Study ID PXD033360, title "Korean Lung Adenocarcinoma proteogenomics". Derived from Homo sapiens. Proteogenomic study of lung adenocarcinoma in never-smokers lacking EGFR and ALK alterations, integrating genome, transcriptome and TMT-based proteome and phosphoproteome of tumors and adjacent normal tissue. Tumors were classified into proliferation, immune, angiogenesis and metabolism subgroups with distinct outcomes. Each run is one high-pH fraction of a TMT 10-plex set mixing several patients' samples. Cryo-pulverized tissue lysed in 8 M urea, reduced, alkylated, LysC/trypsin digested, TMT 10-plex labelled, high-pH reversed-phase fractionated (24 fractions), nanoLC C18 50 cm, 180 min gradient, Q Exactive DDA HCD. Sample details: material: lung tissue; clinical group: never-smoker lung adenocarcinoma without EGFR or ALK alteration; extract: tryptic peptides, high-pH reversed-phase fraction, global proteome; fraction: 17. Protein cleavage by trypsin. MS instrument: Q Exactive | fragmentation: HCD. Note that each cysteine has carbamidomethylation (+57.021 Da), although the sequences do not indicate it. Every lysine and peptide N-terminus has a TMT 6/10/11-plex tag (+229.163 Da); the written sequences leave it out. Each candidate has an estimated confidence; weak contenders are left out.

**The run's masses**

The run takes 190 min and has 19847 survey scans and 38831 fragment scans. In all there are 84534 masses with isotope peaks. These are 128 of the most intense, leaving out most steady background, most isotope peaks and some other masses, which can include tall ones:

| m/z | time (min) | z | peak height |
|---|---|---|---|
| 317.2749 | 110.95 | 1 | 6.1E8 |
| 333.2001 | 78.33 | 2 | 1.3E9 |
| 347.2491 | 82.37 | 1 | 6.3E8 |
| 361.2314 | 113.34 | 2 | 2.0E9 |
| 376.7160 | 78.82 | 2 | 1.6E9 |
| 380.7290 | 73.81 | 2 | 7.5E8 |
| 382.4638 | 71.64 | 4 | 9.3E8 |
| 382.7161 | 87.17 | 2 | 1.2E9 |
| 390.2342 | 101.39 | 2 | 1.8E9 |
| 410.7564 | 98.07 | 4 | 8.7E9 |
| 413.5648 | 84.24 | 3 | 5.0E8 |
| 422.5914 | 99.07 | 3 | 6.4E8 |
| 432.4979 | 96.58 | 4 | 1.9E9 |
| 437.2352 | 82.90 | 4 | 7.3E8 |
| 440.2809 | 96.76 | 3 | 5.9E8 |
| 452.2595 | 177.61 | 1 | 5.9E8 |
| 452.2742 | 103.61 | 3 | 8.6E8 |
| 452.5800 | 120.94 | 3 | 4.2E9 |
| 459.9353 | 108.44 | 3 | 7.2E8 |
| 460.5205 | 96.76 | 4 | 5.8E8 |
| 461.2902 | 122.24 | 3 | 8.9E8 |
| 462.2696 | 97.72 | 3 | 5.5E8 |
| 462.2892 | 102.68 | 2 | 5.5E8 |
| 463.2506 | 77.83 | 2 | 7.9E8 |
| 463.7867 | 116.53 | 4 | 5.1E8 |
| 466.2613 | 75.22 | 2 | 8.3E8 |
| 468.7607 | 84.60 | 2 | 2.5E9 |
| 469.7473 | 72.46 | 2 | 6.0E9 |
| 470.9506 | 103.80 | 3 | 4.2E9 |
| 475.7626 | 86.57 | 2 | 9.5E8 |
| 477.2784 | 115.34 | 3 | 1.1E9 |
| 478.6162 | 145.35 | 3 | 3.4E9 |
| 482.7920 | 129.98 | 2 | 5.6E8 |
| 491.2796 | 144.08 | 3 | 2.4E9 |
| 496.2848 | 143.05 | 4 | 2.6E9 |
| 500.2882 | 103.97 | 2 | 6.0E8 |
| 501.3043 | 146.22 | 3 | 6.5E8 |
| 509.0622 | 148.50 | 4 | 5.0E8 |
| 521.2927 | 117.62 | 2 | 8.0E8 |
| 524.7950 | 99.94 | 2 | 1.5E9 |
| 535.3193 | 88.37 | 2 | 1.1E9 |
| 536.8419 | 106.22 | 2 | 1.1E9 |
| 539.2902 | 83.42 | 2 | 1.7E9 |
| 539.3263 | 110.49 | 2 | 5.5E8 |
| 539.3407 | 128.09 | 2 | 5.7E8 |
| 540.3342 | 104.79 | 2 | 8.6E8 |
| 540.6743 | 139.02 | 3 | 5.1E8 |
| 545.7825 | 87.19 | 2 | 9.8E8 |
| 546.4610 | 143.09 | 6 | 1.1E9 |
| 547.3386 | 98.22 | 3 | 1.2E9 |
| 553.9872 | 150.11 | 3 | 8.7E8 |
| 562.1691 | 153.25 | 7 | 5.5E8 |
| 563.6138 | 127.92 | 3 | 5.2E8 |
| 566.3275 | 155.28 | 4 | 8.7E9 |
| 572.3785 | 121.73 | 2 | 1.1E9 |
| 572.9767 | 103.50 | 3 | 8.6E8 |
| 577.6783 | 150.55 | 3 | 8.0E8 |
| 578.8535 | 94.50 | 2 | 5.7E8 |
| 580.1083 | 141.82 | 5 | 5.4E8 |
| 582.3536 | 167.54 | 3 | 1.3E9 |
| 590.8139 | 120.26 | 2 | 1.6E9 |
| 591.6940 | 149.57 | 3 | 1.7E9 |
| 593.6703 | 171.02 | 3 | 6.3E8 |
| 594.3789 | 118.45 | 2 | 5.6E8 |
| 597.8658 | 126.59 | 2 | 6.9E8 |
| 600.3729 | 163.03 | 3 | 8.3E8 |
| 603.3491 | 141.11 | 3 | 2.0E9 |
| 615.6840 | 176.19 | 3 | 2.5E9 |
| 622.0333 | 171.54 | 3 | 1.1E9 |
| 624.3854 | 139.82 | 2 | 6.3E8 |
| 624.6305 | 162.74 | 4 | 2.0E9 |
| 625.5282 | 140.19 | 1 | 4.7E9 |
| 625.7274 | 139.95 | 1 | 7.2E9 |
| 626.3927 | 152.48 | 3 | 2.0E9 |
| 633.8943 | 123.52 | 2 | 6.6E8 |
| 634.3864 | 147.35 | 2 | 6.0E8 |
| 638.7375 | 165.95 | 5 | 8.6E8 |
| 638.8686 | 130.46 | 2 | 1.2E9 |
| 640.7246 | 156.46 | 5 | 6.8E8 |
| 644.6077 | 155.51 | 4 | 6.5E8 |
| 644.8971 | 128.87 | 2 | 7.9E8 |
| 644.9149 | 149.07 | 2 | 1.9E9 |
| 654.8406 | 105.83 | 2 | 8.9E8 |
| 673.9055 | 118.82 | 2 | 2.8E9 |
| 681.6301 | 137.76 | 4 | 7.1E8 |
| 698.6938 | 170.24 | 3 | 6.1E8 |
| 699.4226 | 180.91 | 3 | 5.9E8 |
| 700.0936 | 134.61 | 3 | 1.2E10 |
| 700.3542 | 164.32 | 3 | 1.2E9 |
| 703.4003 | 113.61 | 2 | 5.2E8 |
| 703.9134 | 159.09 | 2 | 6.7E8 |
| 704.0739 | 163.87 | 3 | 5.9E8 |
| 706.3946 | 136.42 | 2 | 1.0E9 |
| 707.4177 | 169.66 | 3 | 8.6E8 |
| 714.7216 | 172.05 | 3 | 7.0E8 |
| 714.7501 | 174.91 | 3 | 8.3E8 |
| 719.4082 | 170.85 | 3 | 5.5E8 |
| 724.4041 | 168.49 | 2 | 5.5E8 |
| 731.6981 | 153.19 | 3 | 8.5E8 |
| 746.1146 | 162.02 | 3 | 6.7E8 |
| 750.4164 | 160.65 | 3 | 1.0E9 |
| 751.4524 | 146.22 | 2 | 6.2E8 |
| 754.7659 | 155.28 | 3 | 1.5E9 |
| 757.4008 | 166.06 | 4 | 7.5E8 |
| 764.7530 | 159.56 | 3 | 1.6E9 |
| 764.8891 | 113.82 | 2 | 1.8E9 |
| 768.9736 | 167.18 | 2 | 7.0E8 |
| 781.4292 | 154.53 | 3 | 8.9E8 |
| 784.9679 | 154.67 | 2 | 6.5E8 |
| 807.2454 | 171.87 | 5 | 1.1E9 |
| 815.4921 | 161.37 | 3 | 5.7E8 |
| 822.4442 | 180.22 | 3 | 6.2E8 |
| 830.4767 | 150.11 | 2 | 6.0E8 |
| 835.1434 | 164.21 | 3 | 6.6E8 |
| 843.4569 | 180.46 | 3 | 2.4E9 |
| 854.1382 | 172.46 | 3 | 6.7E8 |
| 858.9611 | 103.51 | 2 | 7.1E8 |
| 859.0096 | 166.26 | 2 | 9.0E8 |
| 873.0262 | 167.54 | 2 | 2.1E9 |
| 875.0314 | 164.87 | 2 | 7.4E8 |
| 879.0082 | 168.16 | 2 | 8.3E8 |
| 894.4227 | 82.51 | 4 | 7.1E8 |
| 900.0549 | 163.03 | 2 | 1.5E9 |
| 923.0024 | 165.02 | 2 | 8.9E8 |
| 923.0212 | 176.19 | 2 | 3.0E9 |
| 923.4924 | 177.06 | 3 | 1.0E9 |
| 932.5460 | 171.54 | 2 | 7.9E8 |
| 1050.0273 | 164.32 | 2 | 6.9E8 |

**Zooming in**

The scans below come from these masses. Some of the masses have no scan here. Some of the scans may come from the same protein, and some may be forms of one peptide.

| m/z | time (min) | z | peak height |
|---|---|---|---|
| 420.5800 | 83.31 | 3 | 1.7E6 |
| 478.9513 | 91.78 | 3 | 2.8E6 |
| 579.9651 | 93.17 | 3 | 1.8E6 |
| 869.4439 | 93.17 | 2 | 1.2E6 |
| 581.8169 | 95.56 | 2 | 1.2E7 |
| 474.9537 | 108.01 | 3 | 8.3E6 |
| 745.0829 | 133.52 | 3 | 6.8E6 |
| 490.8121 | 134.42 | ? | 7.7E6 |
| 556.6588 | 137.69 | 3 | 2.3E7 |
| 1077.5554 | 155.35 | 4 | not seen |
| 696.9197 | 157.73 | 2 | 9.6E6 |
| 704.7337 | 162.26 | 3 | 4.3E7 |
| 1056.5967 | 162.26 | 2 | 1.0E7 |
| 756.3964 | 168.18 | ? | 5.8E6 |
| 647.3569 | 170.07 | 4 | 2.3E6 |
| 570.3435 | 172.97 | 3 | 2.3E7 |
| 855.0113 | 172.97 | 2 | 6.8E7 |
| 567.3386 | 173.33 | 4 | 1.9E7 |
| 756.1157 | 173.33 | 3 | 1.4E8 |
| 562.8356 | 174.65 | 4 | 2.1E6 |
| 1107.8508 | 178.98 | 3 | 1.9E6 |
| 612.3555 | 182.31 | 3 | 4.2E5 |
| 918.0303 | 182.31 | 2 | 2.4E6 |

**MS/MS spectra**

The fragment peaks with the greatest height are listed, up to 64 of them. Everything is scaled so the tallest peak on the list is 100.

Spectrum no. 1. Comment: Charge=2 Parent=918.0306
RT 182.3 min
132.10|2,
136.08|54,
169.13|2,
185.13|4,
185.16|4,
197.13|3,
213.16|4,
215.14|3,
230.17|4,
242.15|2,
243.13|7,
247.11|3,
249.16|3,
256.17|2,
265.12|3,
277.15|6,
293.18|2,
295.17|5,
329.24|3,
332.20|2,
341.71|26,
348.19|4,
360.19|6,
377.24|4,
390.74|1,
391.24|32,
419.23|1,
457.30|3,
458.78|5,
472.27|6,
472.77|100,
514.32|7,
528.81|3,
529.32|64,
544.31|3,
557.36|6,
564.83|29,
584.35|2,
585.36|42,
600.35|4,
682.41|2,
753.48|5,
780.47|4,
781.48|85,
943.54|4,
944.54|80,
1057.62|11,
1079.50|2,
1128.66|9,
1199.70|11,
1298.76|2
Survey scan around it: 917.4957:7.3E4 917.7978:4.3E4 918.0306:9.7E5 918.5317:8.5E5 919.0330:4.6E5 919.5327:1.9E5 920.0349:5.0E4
Peak assignments: y1 132.10 | y2 295.17 | b1 329.24 | b3 457.30 | b4 514.32 | b5 585.36 | b6 682.41 | b7 781.48 | b8 944.54 | b9 1057.62 | b10 1128.66 | b11 1199.70 | b12 1298.76 | y2-H2O 277.15 | a5 557.36 | a7 753.48 | int(PV-CO) 169.13 | int(LA) 185.13 | int(VL-CO) 185.16 | int(PV) 197.13 | int(VL) 213.16 | int(LE-CO) 215.14 | int(AAV) 242.15 | int(LE) 243.13 | int(LAA) 256.17 | int(YLA) 348.19 | int(PVY) 360.19 | int(YLAA) 419.23 | int(PVYLA) 544.31 | imm Y 136.08 | whole tag 230.17
Peptide call: VGAGAPVYLAAVLEYL (0.99)

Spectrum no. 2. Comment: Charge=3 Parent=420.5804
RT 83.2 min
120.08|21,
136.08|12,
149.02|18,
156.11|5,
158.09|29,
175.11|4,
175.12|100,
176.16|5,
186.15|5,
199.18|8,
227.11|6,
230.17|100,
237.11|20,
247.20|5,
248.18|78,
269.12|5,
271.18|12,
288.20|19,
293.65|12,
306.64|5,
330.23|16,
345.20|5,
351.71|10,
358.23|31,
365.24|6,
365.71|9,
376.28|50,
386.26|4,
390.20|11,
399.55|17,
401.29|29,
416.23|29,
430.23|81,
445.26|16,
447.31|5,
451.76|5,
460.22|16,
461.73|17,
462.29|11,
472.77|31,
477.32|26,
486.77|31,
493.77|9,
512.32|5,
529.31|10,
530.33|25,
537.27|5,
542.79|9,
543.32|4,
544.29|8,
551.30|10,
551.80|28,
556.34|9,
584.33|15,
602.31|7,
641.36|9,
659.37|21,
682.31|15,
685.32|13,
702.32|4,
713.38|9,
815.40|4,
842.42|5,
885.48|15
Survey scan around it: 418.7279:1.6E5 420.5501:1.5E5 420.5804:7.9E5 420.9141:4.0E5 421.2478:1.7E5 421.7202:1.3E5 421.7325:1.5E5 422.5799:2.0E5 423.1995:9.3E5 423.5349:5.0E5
Peak assignments: y1 175.12 | y2 288.20 | y3 401.29 | y4 530.33 | y5 659.37 | y7++ 451.76 | b1 358.23 | b2 445.26 | b4++ 365.71 | b5++ 430.23 | b6++ 486.77 | b7++ 543.32 | y1-NH3 158.09 | y2-NH3 271.18 | y4-H2O 512.32 | y5-H2O 641.36 | y7-NH3 885.48 | b3-NH3 584.33 | b4-NH3 713.38 | b5-NH3 842.42 | a1 330.23 | whole tag 230.17
Peptide call: QSREELIR (0.99)

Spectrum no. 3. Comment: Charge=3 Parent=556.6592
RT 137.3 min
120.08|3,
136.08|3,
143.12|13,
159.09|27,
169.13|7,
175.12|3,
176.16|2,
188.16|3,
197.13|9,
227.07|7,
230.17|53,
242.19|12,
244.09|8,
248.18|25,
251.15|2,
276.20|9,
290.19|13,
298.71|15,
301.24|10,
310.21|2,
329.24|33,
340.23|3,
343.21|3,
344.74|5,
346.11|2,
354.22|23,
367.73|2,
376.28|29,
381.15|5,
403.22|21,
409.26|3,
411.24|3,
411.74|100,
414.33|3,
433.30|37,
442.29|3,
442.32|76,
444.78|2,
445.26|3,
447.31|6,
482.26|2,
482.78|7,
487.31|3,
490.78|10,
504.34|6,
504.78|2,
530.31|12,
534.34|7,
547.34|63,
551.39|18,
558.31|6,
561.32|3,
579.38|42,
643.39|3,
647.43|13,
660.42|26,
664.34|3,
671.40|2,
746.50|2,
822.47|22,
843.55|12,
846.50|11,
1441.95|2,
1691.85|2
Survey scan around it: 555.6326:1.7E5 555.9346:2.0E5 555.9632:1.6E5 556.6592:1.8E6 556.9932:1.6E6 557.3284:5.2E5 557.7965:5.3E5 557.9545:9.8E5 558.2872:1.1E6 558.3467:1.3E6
Peak assignments: y1 376.28 | y2 433.30 | y3 547.34 | y4 660.42 | y5 846.50 | b1 329.24 | b2 442.32 | b3 579.38 | b3++ 290.19 | b4++ 354.22 | b5 822.47 | b5++ 411.74 | b6++ 504.78 | b7++ 561.32 | y3-NH3 530.31 | y4-NH3 643.39 | b5-NH3++ 403.22 | a1 301.24 | a2 414.33 | a3 551.39 | int(QD) 244.09 | int(LH) 251.15 | int(HQD) 381.15 | imm W 159.09 | whole tag 230.17
Peptide call: VLHQDWLNGK (0.99)

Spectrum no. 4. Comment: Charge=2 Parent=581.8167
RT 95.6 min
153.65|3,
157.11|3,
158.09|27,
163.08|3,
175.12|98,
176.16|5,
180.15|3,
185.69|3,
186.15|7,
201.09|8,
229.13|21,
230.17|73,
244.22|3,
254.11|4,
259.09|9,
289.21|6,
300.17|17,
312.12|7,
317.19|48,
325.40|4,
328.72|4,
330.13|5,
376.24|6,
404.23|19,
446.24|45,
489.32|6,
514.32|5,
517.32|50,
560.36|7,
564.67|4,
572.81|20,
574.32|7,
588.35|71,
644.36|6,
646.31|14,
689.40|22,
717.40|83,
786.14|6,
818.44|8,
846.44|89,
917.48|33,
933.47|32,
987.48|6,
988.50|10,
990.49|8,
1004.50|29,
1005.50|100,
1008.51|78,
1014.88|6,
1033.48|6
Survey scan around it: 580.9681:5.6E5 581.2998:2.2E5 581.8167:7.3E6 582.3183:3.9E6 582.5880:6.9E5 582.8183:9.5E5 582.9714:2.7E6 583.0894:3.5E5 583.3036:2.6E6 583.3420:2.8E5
Peak assignments: y1 175.12 | y3 317.19 | y4 446.24 | y6 646.31 | b2 404.23 | b3 517.32 | b4 588.35 | b5 717.40 | b6 846.44 | b7 917.48 | y1-H2O 157.11 | y1-NH3 158.09 | y2-NH3 229.13 | y3-NH3 300.17 | a1 289.21 | a2 376.24 | a3 489.32 | a4 560.36 | a5 689.40 | a6 818.44 | precursor-H2O++ 572.81 | int(AE) 201.09 | int(EE) 259.09 | int(AEE-H2O) 312.12 | int(AEE) 330.13 | whole tag 230.17
Peptide call: SSLAEEAAR (0.99)

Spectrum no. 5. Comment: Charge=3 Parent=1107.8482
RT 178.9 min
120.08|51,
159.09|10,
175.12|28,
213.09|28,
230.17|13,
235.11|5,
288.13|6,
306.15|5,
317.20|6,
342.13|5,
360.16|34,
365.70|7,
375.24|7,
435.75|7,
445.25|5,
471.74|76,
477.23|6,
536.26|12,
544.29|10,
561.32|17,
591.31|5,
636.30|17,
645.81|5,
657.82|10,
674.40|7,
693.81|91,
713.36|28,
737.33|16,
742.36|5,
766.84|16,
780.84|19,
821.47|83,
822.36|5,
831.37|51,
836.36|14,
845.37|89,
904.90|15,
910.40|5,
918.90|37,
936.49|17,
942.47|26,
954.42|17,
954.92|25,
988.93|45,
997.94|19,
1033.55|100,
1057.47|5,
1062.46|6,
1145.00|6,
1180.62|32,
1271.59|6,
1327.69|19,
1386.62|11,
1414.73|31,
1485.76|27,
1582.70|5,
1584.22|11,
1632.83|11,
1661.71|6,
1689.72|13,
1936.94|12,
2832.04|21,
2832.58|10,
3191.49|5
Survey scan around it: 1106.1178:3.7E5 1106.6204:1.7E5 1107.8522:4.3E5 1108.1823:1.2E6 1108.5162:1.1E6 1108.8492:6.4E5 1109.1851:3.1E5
Peak assignments: y1 175.12 | y3 375.24 | y4 561.32 | y5 674.40 | y6 821.47 | y7 936.49 | y8 1033.55 | y9 1180.62 | y10 1327.69 | y11 1414.73 | y12 1485.76 | y13 1632.83 | b1 317.20 | b2 477.23 | b4++ 365.70 | b6 942.47 | b6++ 471.74 | b7++ 536.26 | b9 1271.59 | b9++ 636.30 | b10 1386.62 | b10++ 693.81 | b11++ 737.33 | b12++ 780.84 | b13 1689.72 | b13++ 845.37 | b14++ 918.90 | b15++ 954.42 | b16++ 997.94 | b18++ 1145.00 | y4-NH3 544.29 | b4-NH3 713.36 | b13-H2O++ 836.36 | b14-NH3++ 910.40 | b16-H2O++ 988.93 | b17-H2O++ 1062.46 | int(PD) 213.09 | int(SF) 235.11 | int(WT) 288.13 | int(FAS) 306.15 | int(PDE) 342.13 | int(FPD) 360.16 | imm F 120.08 | imm W 159.09 | whole tag 230.17 | b15++ isotope 954.92
Peptide call: SCPRPDEAEDSSEFASFFPDFIWTVR (0.99)

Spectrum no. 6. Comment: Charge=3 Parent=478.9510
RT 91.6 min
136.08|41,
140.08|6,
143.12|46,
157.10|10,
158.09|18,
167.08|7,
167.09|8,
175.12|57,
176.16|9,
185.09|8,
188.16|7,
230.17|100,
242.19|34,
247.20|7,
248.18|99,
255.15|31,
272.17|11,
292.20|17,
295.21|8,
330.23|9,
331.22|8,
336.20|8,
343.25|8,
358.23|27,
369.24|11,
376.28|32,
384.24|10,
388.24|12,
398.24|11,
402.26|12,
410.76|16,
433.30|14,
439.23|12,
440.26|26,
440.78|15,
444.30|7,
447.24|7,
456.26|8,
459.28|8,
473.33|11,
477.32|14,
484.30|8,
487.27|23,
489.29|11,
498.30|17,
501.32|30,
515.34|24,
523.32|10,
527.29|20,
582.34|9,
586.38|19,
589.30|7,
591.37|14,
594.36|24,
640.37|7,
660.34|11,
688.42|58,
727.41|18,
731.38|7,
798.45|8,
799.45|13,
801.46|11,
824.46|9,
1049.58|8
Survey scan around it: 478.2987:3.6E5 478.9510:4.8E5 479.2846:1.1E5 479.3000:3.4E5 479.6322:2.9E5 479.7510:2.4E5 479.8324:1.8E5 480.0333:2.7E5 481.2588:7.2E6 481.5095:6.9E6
Peak assignments: y1 175.12 | y2 272.17 | y4 440.26 | y5 527.29 | y6 640.37 | y7 727.41 | y8 824.46 | y11 1049.58 | b6++ 398.24 | b8++ 498.30 | b10++ 582.34 | y1-NH3 158.09 | y2-NH3 255.15 | b3-NH3 523.32 | b4-NH3 594.36 | b8-H2O++ 489.29 | whole tag 230.17
Peptide call: RPGAPSLSPAPR (0.99)

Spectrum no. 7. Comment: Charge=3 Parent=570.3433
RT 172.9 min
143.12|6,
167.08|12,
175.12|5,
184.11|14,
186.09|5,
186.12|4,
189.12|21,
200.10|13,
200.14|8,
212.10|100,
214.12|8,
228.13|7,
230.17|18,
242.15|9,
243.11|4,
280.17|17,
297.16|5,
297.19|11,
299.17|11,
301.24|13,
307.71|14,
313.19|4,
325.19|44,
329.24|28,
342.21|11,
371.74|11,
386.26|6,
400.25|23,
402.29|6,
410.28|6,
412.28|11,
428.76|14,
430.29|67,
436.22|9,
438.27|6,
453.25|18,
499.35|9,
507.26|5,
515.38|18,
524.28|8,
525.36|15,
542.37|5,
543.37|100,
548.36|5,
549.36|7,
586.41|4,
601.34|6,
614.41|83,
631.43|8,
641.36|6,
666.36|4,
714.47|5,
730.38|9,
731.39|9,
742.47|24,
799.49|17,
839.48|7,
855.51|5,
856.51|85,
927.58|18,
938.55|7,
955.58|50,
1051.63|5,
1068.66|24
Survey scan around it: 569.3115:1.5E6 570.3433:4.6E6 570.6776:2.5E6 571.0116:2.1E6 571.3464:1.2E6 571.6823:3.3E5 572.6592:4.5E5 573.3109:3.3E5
Peak assignments: y2 189.12 | y6 641.36 | b1 329.24 | b2 430.29 | b3 543.37 | b4 614.41 | b5 742.47 | b6 799.49 | b7 856.51 | b8 955.58 | b9 1068.66 | y3-H2O 299.17 | b2-H2O 412.28 | b3-H2O 525.36 | b7-NH3 839.48 | b8-NH3 938.55 | b9-NH3 1051.63 | a1 301.24 | a2 402.29 | a3 515.38 | a4 586.41 | a5 714.47 | a8 927.58 | int(PN-CO) 184.11 | int(QG) 186.09 | int(AQ) 200.10 | int(NI-CO) 200.14 | int(PN) 212.10 | int(GGV) 214.12 | int(NI) 228.13 | int(IQ) 242.15 | int(QGG) 243.11 | int(IAQ) 313.19 | int(LPN) 325.19 | int(LPNI) 438.27 | int(PNIQ) 453.25 | int(PNIQA) 524.28 | whole tag 230.17
Peptide call: VTIAQGGVLPNIQAV (0.99)

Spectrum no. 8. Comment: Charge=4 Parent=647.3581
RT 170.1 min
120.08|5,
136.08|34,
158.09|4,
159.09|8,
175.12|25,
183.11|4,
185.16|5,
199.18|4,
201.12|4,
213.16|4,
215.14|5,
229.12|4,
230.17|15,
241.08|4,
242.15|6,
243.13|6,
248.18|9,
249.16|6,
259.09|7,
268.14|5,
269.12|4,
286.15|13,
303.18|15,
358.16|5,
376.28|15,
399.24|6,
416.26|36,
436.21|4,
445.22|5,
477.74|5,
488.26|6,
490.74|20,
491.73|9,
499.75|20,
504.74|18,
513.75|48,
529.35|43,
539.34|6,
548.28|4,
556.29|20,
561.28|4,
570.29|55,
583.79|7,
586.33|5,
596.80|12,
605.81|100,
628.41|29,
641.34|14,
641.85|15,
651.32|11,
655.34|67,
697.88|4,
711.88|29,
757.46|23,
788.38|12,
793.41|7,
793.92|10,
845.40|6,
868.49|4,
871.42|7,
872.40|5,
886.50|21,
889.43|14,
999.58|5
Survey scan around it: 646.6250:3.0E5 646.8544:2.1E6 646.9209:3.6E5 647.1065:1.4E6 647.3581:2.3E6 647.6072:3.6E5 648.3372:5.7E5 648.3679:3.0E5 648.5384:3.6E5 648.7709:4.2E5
Peak assignments: y1 175.12 | y2 303.18 | y3 416.26 | y4 529.35 | y5 628.41 | y6 757.46 | y7 886.50 | y8 999.58 | b2 488.26 | b3 651.32 | b4 788.38 | b5 889.43 | b5++ 445.22 | b6++ 513.75 | b7++ 570.29 | b8++ 605.81 | b9++ 655.34 | b10++ 711.88 | b11++ 793.41 | y1-NH3 158.09 | y2-NH3 286.15 | y3-NH3 399.24 | y7-H2O 868.49 | b5-H2O 871.42 | b5-H2O++ 436.21 | b6-H2O++ 504.74 | b7-H2O++ 561.28 | b8-H2O++ 596.80 | int(VL-CO) 185.16 | int(EV-CO) 201.12 | int(VL) 213.16 | int(LE-CO) 215.14 | int(EV) 229.12 | int(EE-H2O) 241.08 | int(LQ) 242.15 | int(LE) 243.13 | int(EE) 259.09 | int(EEV) 358.16 | imm Y 136.08 | whole tag 230.17 | b11++ isotope 793.92
Peptide call: EEYHTHLAVLYLEEVLLQR selected as M+2 (0.99)

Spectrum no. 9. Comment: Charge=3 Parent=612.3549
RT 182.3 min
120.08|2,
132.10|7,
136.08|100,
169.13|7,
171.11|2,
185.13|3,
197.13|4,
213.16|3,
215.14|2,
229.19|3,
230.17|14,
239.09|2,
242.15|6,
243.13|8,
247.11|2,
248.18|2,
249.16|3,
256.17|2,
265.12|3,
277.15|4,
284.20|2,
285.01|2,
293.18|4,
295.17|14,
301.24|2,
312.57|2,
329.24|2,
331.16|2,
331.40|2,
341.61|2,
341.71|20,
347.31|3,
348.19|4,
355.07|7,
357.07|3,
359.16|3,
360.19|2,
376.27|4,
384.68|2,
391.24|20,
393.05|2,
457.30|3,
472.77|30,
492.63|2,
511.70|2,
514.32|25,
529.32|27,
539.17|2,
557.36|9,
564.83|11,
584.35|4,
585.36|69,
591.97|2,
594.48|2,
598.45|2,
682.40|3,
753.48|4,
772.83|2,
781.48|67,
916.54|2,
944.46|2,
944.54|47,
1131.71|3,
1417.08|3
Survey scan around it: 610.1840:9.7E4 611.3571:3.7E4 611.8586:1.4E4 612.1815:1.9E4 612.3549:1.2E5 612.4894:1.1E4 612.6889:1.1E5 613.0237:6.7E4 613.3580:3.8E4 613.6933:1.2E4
Same neutral mass as scan 1, in a different charge state and at about the same time. Shared peaks include scan 1's b3, b4, b5, b6, b7, b8, y1 and y2.
Peak assignments: y1 132.10 | y2 295.17 | b1 329.24 | b3 457.30 | b4 514.32 | b5 585.36 | b6 682.40 | b7 781.48 | b8 944.54 | y2-H2O 277.15 | a1 301.24 | a5 557.36 | a7 753.48 | a8 916.54 | int(PV-CO) 169.13 | int(AV) 171.11 | int(LA) 185.13 | int(PV) 197.13 | int(VL) 213.16 | int(LE-CO) 215.14 | int(AAV) 242.15 | int(LE) 243.13 | int(LAA) 256.17 | int(AVL) 284.20 | int(YLA) 348.19 | int(PVY) 360.19 | imm Y 136.08 | whole tag 230.17
Peptide call: VGAGAPVYLAAVLEYL (0.99)

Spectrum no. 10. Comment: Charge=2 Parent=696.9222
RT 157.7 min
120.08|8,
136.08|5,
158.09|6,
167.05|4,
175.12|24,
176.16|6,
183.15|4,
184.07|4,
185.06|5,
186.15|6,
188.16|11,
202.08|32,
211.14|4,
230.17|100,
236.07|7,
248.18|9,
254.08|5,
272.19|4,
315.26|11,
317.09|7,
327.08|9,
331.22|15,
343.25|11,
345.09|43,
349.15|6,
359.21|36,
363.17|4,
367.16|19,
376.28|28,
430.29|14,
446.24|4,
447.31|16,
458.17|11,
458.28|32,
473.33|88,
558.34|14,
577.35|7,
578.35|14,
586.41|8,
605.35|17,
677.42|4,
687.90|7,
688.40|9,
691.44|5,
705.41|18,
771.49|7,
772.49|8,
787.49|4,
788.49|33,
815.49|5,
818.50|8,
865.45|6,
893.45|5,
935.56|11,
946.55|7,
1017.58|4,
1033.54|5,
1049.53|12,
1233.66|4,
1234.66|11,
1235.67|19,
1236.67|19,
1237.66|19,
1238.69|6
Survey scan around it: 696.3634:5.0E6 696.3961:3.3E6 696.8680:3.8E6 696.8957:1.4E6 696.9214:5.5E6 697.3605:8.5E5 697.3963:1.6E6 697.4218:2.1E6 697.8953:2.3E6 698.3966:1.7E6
Peak assignments: y1 376.28 | y2 447.31 | y3 578.35 | y4 691.44 | y5 788.49 | y6 935.56 | b1 359.21 | b2 458.28 | b3 605.35 | b5 815.49 | a1 331.22 | a2 430.29 | a3 577.35 | a5 787.49 | precursor-NH3++ 688.40 | imm F 120.08 | whole tag 230.17
Peptide call: EVFPIMAK (0.99)

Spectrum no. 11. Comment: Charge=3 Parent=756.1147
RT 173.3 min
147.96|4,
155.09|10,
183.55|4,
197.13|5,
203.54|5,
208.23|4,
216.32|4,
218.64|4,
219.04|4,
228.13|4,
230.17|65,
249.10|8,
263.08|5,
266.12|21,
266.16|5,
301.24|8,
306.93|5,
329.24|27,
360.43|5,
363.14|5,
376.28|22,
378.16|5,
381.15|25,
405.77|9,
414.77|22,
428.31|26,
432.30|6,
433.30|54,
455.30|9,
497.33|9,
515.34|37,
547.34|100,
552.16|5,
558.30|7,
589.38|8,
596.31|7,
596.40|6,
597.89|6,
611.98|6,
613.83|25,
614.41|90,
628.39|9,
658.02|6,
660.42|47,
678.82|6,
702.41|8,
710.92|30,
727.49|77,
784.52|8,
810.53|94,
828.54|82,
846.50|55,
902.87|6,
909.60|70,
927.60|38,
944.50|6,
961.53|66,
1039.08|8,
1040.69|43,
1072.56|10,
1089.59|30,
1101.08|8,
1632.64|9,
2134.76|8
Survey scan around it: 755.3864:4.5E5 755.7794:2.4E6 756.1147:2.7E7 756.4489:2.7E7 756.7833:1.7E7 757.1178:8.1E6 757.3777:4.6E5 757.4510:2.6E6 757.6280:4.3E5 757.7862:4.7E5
Against scan 3, the neutral mass is about 598.37 Da heavier. The peaks in common include that scan's b1, y1, y2, y3, y4 and y5. Shifted by that mass, divided by the ion's charge: scan 3's b2 to 1040.69 (b8 here), b3++ to 589.38 (b9++ here), b5++ to 710.92 (b11++ here).
Peak assignments: y1 376.28 | y2 433.30 | y3 547.34 | y4 660.42 | y5 846.50 | y6 961.53 | y7 1089.59 | y8++ 613.83 | b1 329.24 | b2 428.31 | b3 515.34 | b4 614.41 | b5 727.49 | b6 828.54 | b7 927.60 | b8 1040.69 | b9++ 589.38 | b11++ 710.92 | y6-NH3 944.50 | y7-NH3 1072.56 | b3-H2O 497.33 | b4-H2O 596.40 | b6-H2O 810.53 | b7-H2O 909.60 | b11-NH3++ 702.41 | a1 301.24 | int(LN) 228.13 | int(HQ) 266.12 | int(HQD) 381.15 | whole tag 230.17
Peptide call: VVSVLTVLHQDWLNGK (0.99)

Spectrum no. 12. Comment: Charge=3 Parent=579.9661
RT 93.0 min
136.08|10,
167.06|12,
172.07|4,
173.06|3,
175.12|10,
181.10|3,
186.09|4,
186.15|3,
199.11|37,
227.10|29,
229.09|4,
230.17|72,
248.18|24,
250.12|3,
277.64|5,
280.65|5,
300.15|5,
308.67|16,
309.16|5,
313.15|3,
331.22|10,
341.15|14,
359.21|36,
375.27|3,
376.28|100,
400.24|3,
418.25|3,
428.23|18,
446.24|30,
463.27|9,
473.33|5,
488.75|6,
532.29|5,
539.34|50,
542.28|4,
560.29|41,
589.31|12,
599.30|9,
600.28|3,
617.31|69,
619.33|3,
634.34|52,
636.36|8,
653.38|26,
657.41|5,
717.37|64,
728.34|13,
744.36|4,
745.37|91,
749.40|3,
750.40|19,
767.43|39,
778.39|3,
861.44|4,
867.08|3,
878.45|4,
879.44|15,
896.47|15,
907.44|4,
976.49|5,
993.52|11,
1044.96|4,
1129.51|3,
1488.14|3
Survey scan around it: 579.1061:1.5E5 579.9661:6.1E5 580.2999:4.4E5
Peak assignments: y1 376.28 | y2 539.34 | y3 653.38 | y4 767.43 | y5 896.47 | y6 993.52 | b1 359.21 | b2 446.24 | b3 560.29 | b4 617.31 | b5 745.37 | y3-NH3 636.36 | y4-NH3 750.40 | y5-NH3 879.44 | y6-NH3 976.49 | y6-NH3++ 488.75 | b2-H2O 428.23 | b3-H2O 542.28 | b4-H2O 599.30 | b4-NH3 600.28 | b5-NH3 728.34 | a1 331.22 | a2 418.25 | a3 532.29 | a4 589.31 | a5 717.37 | int(NG) 172.07 | int(GQ) 186.09 | int(PE-CO) 199.11 | int(PE) 227.10 | int(NN) 229.09 | int(PEN) 341.15 | imm Y 136.08 | whole tag 230.17
Peptide call: ESNGQPENNYK (0.99)

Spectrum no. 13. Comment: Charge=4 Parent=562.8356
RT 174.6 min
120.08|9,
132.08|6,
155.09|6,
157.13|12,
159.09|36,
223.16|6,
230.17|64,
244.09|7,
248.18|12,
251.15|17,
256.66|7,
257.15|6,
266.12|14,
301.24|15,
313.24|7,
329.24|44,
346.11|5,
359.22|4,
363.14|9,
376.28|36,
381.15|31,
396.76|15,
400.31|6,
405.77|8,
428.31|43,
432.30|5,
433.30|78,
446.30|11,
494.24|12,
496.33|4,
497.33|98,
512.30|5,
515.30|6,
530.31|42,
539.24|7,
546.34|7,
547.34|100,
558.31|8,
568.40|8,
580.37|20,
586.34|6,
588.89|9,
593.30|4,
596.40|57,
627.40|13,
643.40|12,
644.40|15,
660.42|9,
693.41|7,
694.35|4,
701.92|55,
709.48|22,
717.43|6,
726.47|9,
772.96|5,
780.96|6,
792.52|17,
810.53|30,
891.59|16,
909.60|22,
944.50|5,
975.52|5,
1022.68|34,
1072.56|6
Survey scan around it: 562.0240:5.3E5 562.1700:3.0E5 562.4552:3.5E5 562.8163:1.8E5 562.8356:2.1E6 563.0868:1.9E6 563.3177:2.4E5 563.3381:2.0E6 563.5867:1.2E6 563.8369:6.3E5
Compared with scan 11, the neutral mass is about 18.01 Da lighter. The peaks in common include scan 11's b1, b2, y1, y2, y3 and y4. Moved by the same mass: scan 11's b3 to 497.33, b4 to 596.40, b5 to 709.48, b6 to 810.53, b7 to 909.60.
Peak assignments: y1 376.28 | y2 433.30 | y3 547.34 | y4 660.42 | b1 329.24 | b2 428.31 | b3 497.33 | b4 596.40 | b5 709.48 | b6 810.53 | b7 909.60 | b8 1022.68 | b9++ 580.37 | b10++ 644.40 | b11++ 701.92 | y3-NH3 530.31 | y4-NH3 643.40 | y6-NH3 944.50 | y7-NH3 1072.56 | b6-H2O 792.52 | b7-H2O 891.59 | b11-NH3++ 693.41 | a1 301.24 | a2 400.31 | a4 568.40 | int(LH-CO) 223.16 | int(QD) 244.09 | int(LH) 251.15 | int(HQ) 266.12 | int(HQD) 381.15 | int(LHQD) 494.24 | imm W 159.09 | whole tag 230.17
Peptide call: VVS[Dehydrated]VLTVLHQDWLNGK (0.90)

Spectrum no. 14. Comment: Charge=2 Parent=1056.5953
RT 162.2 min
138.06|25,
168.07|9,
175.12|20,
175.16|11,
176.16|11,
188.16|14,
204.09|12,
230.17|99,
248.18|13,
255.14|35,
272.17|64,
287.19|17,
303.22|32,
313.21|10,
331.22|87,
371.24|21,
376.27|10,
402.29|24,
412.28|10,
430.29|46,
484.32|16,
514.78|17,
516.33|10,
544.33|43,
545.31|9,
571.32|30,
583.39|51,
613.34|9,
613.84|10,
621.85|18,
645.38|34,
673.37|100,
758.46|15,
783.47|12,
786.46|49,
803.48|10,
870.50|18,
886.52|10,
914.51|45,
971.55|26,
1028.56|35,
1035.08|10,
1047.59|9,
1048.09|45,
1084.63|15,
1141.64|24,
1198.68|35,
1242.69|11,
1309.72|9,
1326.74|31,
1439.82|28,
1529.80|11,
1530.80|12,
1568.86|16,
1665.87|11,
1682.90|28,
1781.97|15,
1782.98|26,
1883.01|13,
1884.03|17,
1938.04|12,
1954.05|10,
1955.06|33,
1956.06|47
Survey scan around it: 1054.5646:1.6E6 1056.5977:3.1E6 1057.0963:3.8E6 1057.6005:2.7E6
Peak assignments: y1 175.12 | y2 272.17 | y3 371.24 | y4 484.32 | y5 583.39 | y7 783.47 | y8 870.50 | y9 971.55 | y10 1084.63 | y11 1198.68 | y12 1326.74 | y13 1439.82 | y14 1568.86 | y15 1682.90 | y16 1781.97 | b1 331.22 | b2 430.29 | b3 544.33 | b4 673.37 | b5 786.46 | b6 914.51 | b7 1028.56 | b8 1141.64 | b9 1242.69 | b12 1529.80 | y2-NH3 255.14 | y12-NH3 1309.72 | y15-NH3 1665.87 | b2-H2O 412.28 | a1 303.22 | a2 402.29 | a3 516.33 | a4 645.38 | a5 758.46 | a6 886.52 | precursor-H2O++ 1047.59 | precursor-NH3++ 1048.09 | whole tag 230.17 | b12 isotope 1530.80 | y16 isotope 1782.98
Peptide call: TVNELQNLTSAEVIVPR (0.99)

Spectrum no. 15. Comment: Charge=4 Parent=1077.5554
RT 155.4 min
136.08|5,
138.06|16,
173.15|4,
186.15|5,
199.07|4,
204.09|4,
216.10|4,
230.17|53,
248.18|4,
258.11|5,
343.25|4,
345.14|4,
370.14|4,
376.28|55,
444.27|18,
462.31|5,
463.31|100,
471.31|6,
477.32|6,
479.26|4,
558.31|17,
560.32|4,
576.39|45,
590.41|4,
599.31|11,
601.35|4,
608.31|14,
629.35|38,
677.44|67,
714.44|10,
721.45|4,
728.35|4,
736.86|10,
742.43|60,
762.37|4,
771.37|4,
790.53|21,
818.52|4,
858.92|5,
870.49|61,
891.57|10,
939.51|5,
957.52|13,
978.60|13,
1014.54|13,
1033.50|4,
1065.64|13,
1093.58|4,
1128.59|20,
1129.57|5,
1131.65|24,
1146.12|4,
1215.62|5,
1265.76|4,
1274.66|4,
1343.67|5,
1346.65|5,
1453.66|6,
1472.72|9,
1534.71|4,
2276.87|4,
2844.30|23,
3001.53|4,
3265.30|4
Peak assignments: y1 376.28 | y2 463.31 | y3 576.39 | y4 677.44 | y5 790.53 | y6 891.57 | y7 978.60 | y8 1065.64 | y10 1265.76 | y17++ 1146.12 | b2 444.27 | b3 558.31 | b4 629.35 | b5 742.43 | b6 870.49 | b7 957.52 | b8 1014.54 | b9 1128.59 | b10 1215.62 | b11 1343.67 | b12 1472.72 | b7-H2O 939.51 | a4 601.35 | a5 714.44 | int(QS) 216.10 | int(QE) 258.11 | int(SQE) 345.14 | int(DSK) 560.32 | imm Y 136.08 | whole tag 230.17
Peptide call: VDNALQSGNSQESVTEQDSKDSTYSLSSTLTLSK (0.99)

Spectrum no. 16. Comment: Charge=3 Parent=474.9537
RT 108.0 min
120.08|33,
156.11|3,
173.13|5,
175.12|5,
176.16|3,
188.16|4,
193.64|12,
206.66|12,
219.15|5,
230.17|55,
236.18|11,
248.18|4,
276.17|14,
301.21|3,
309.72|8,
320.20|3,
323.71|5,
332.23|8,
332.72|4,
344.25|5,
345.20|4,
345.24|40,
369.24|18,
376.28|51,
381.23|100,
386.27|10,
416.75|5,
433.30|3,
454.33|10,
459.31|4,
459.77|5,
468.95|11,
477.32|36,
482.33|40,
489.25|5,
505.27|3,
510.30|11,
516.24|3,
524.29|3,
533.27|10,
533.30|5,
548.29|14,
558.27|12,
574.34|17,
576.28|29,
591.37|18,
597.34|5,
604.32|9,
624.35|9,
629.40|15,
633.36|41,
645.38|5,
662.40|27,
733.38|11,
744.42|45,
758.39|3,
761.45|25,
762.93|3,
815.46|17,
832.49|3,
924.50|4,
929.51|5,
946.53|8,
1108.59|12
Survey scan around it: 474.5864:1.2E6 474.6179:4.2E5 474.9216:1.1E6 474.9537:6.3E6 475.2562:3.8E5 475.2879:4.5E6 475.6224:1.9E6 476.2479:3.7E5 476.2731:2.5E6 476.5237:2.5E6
Peak assignments: y1 376.28 | y2 477.32 | y3 591.37 | y4 662.40 | y6 924.50 | b1 386.27 | b1++ 193.64 | b3++ 323.71 | b4 761.45 | b4++ 381.23 | b5 832.49 | b5++ 416.75 | b6 946.53 | b7++ 524.29 | y2-H2O 459.31 | y3-NH3 574.34 | y4-NH3 645.38 | b2-NH3 482.33 | b3-NH3 629.40 | b4-NH3 744.42 | b5-NH3 815.46 | b6-NH3 929.51 | precursor-H2O+++ 468.95 | imm F 120.08 | whole tag 230.17
Peptide call: RIFDANTK (0.99)

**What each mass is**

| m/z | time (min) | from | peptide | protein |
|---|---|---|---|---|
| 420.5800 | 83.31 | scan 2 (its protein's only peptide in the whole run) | QSREELIR | PHACTR2 (rests on one peptide) |
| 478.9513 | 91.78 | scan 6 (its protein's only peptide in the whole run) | RPGAPSLSPAPR | DCAF10 (rests on one peptide) |
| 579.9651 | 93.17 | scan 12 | ESNGQPENNYK | Immunoglobulin gamma-1 heavy chain (P0DOX5) (or a close relative) |
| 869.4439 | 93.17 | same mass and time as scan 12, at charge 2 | ESNGQPENNYK | Immunoglobulin gamma-1 heavy chain (P0DOX5) (or a close relative) |
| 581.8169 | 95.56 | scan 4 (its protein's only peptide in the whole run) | SSLAEEAAR | MRPL4 (rests on one peptide) |
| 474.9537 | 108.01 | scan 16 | RIFDANTK | UGDH |
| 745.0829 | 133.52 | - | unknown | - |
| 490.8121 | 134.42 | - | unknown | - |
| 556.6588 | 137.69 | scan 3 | VLHQDWLNGK | Immunoglobulin gamma-1 heavy chain (P0DOX5) (or a close relative) |
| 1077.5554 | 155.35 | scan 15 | VDNALQSGNSQESVTEQDSKDSTYSLSSTLTLSK | Immunoglobulin kappa light chain (P0DOX7) (or a close relative) |
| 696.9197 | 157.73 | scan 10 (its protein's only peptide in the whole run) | EVFPIMAK | GMPPB (rests on one peptide) |
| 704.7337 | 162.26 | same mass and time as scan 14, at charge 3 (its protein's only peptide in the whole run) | TVNELQNLTSAEVIVPR | IGF2BP2 (rests on one peptide) |
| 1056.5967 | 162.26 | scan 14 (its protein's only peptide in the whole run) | TVNELQNLTSAEVIVPR | IGF2BP2 (rests on one peptide) |
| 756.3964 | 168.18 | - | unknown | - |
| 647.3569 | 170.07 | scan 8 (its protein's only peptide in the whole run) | EEYHTHLAVLYLEEVLLQR selected as M+2 | TGFBRAP1 (rests on one peptide) |
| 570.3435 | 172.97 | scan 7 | VTIAQGGVLPNIQAV | H2AC6 (or a close relative) |
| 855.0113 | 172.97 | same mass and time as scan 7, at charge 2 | VTIAQGGVLPNIQAV | H2AC6 (or a close relative) |
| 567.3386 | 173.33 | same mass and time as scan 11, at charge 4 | VVSVLTVLHQDWLNGK | Immunoglobulin gamma-1 heavy chain (P0DOX5) (or a close relative) |
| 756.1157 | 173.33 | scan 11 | VVSVLTVLHQDWLNGK | Immunoglobulin gamma-1 heavy chain (P0DOX5) (or a close relative) |
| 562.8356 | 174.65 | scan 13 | VVS[Dehydrated]VLTVLHQDWLNGK | Immunoglobulin gamma-1 heavy chain (P0DOX5) (or a close relative) |
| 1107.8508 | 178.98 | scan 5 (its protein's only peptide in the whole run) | SCPRPDEAEDSSEFASFFPDFIWTVR | GBP4 (rests on one peptide) |
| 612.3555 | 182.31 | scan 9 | VGAGAPVYLAAVLEYL | H2AC6 (or a close relative) |
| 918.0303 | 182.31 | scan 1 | VGAGAPVYLAAVLEYL | H2AC6 (or a close relative) |

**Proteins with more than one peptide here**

- Scans 1, 7 and 9: 2 peptides of Histone H2A type 1-C (H2AC6, Q93077). These scans cover residues 44-59 and 101-115 of its 130 residues. Each could also come from a close relative.
- Scans 3, 11, 12 and 13: 3 peptides of Immunoglobulin gamma-1 heavy chain (P0DOX5). These scans cover residues 304-319 and 384-394 of its 449 residues. Each could also come from a close relative.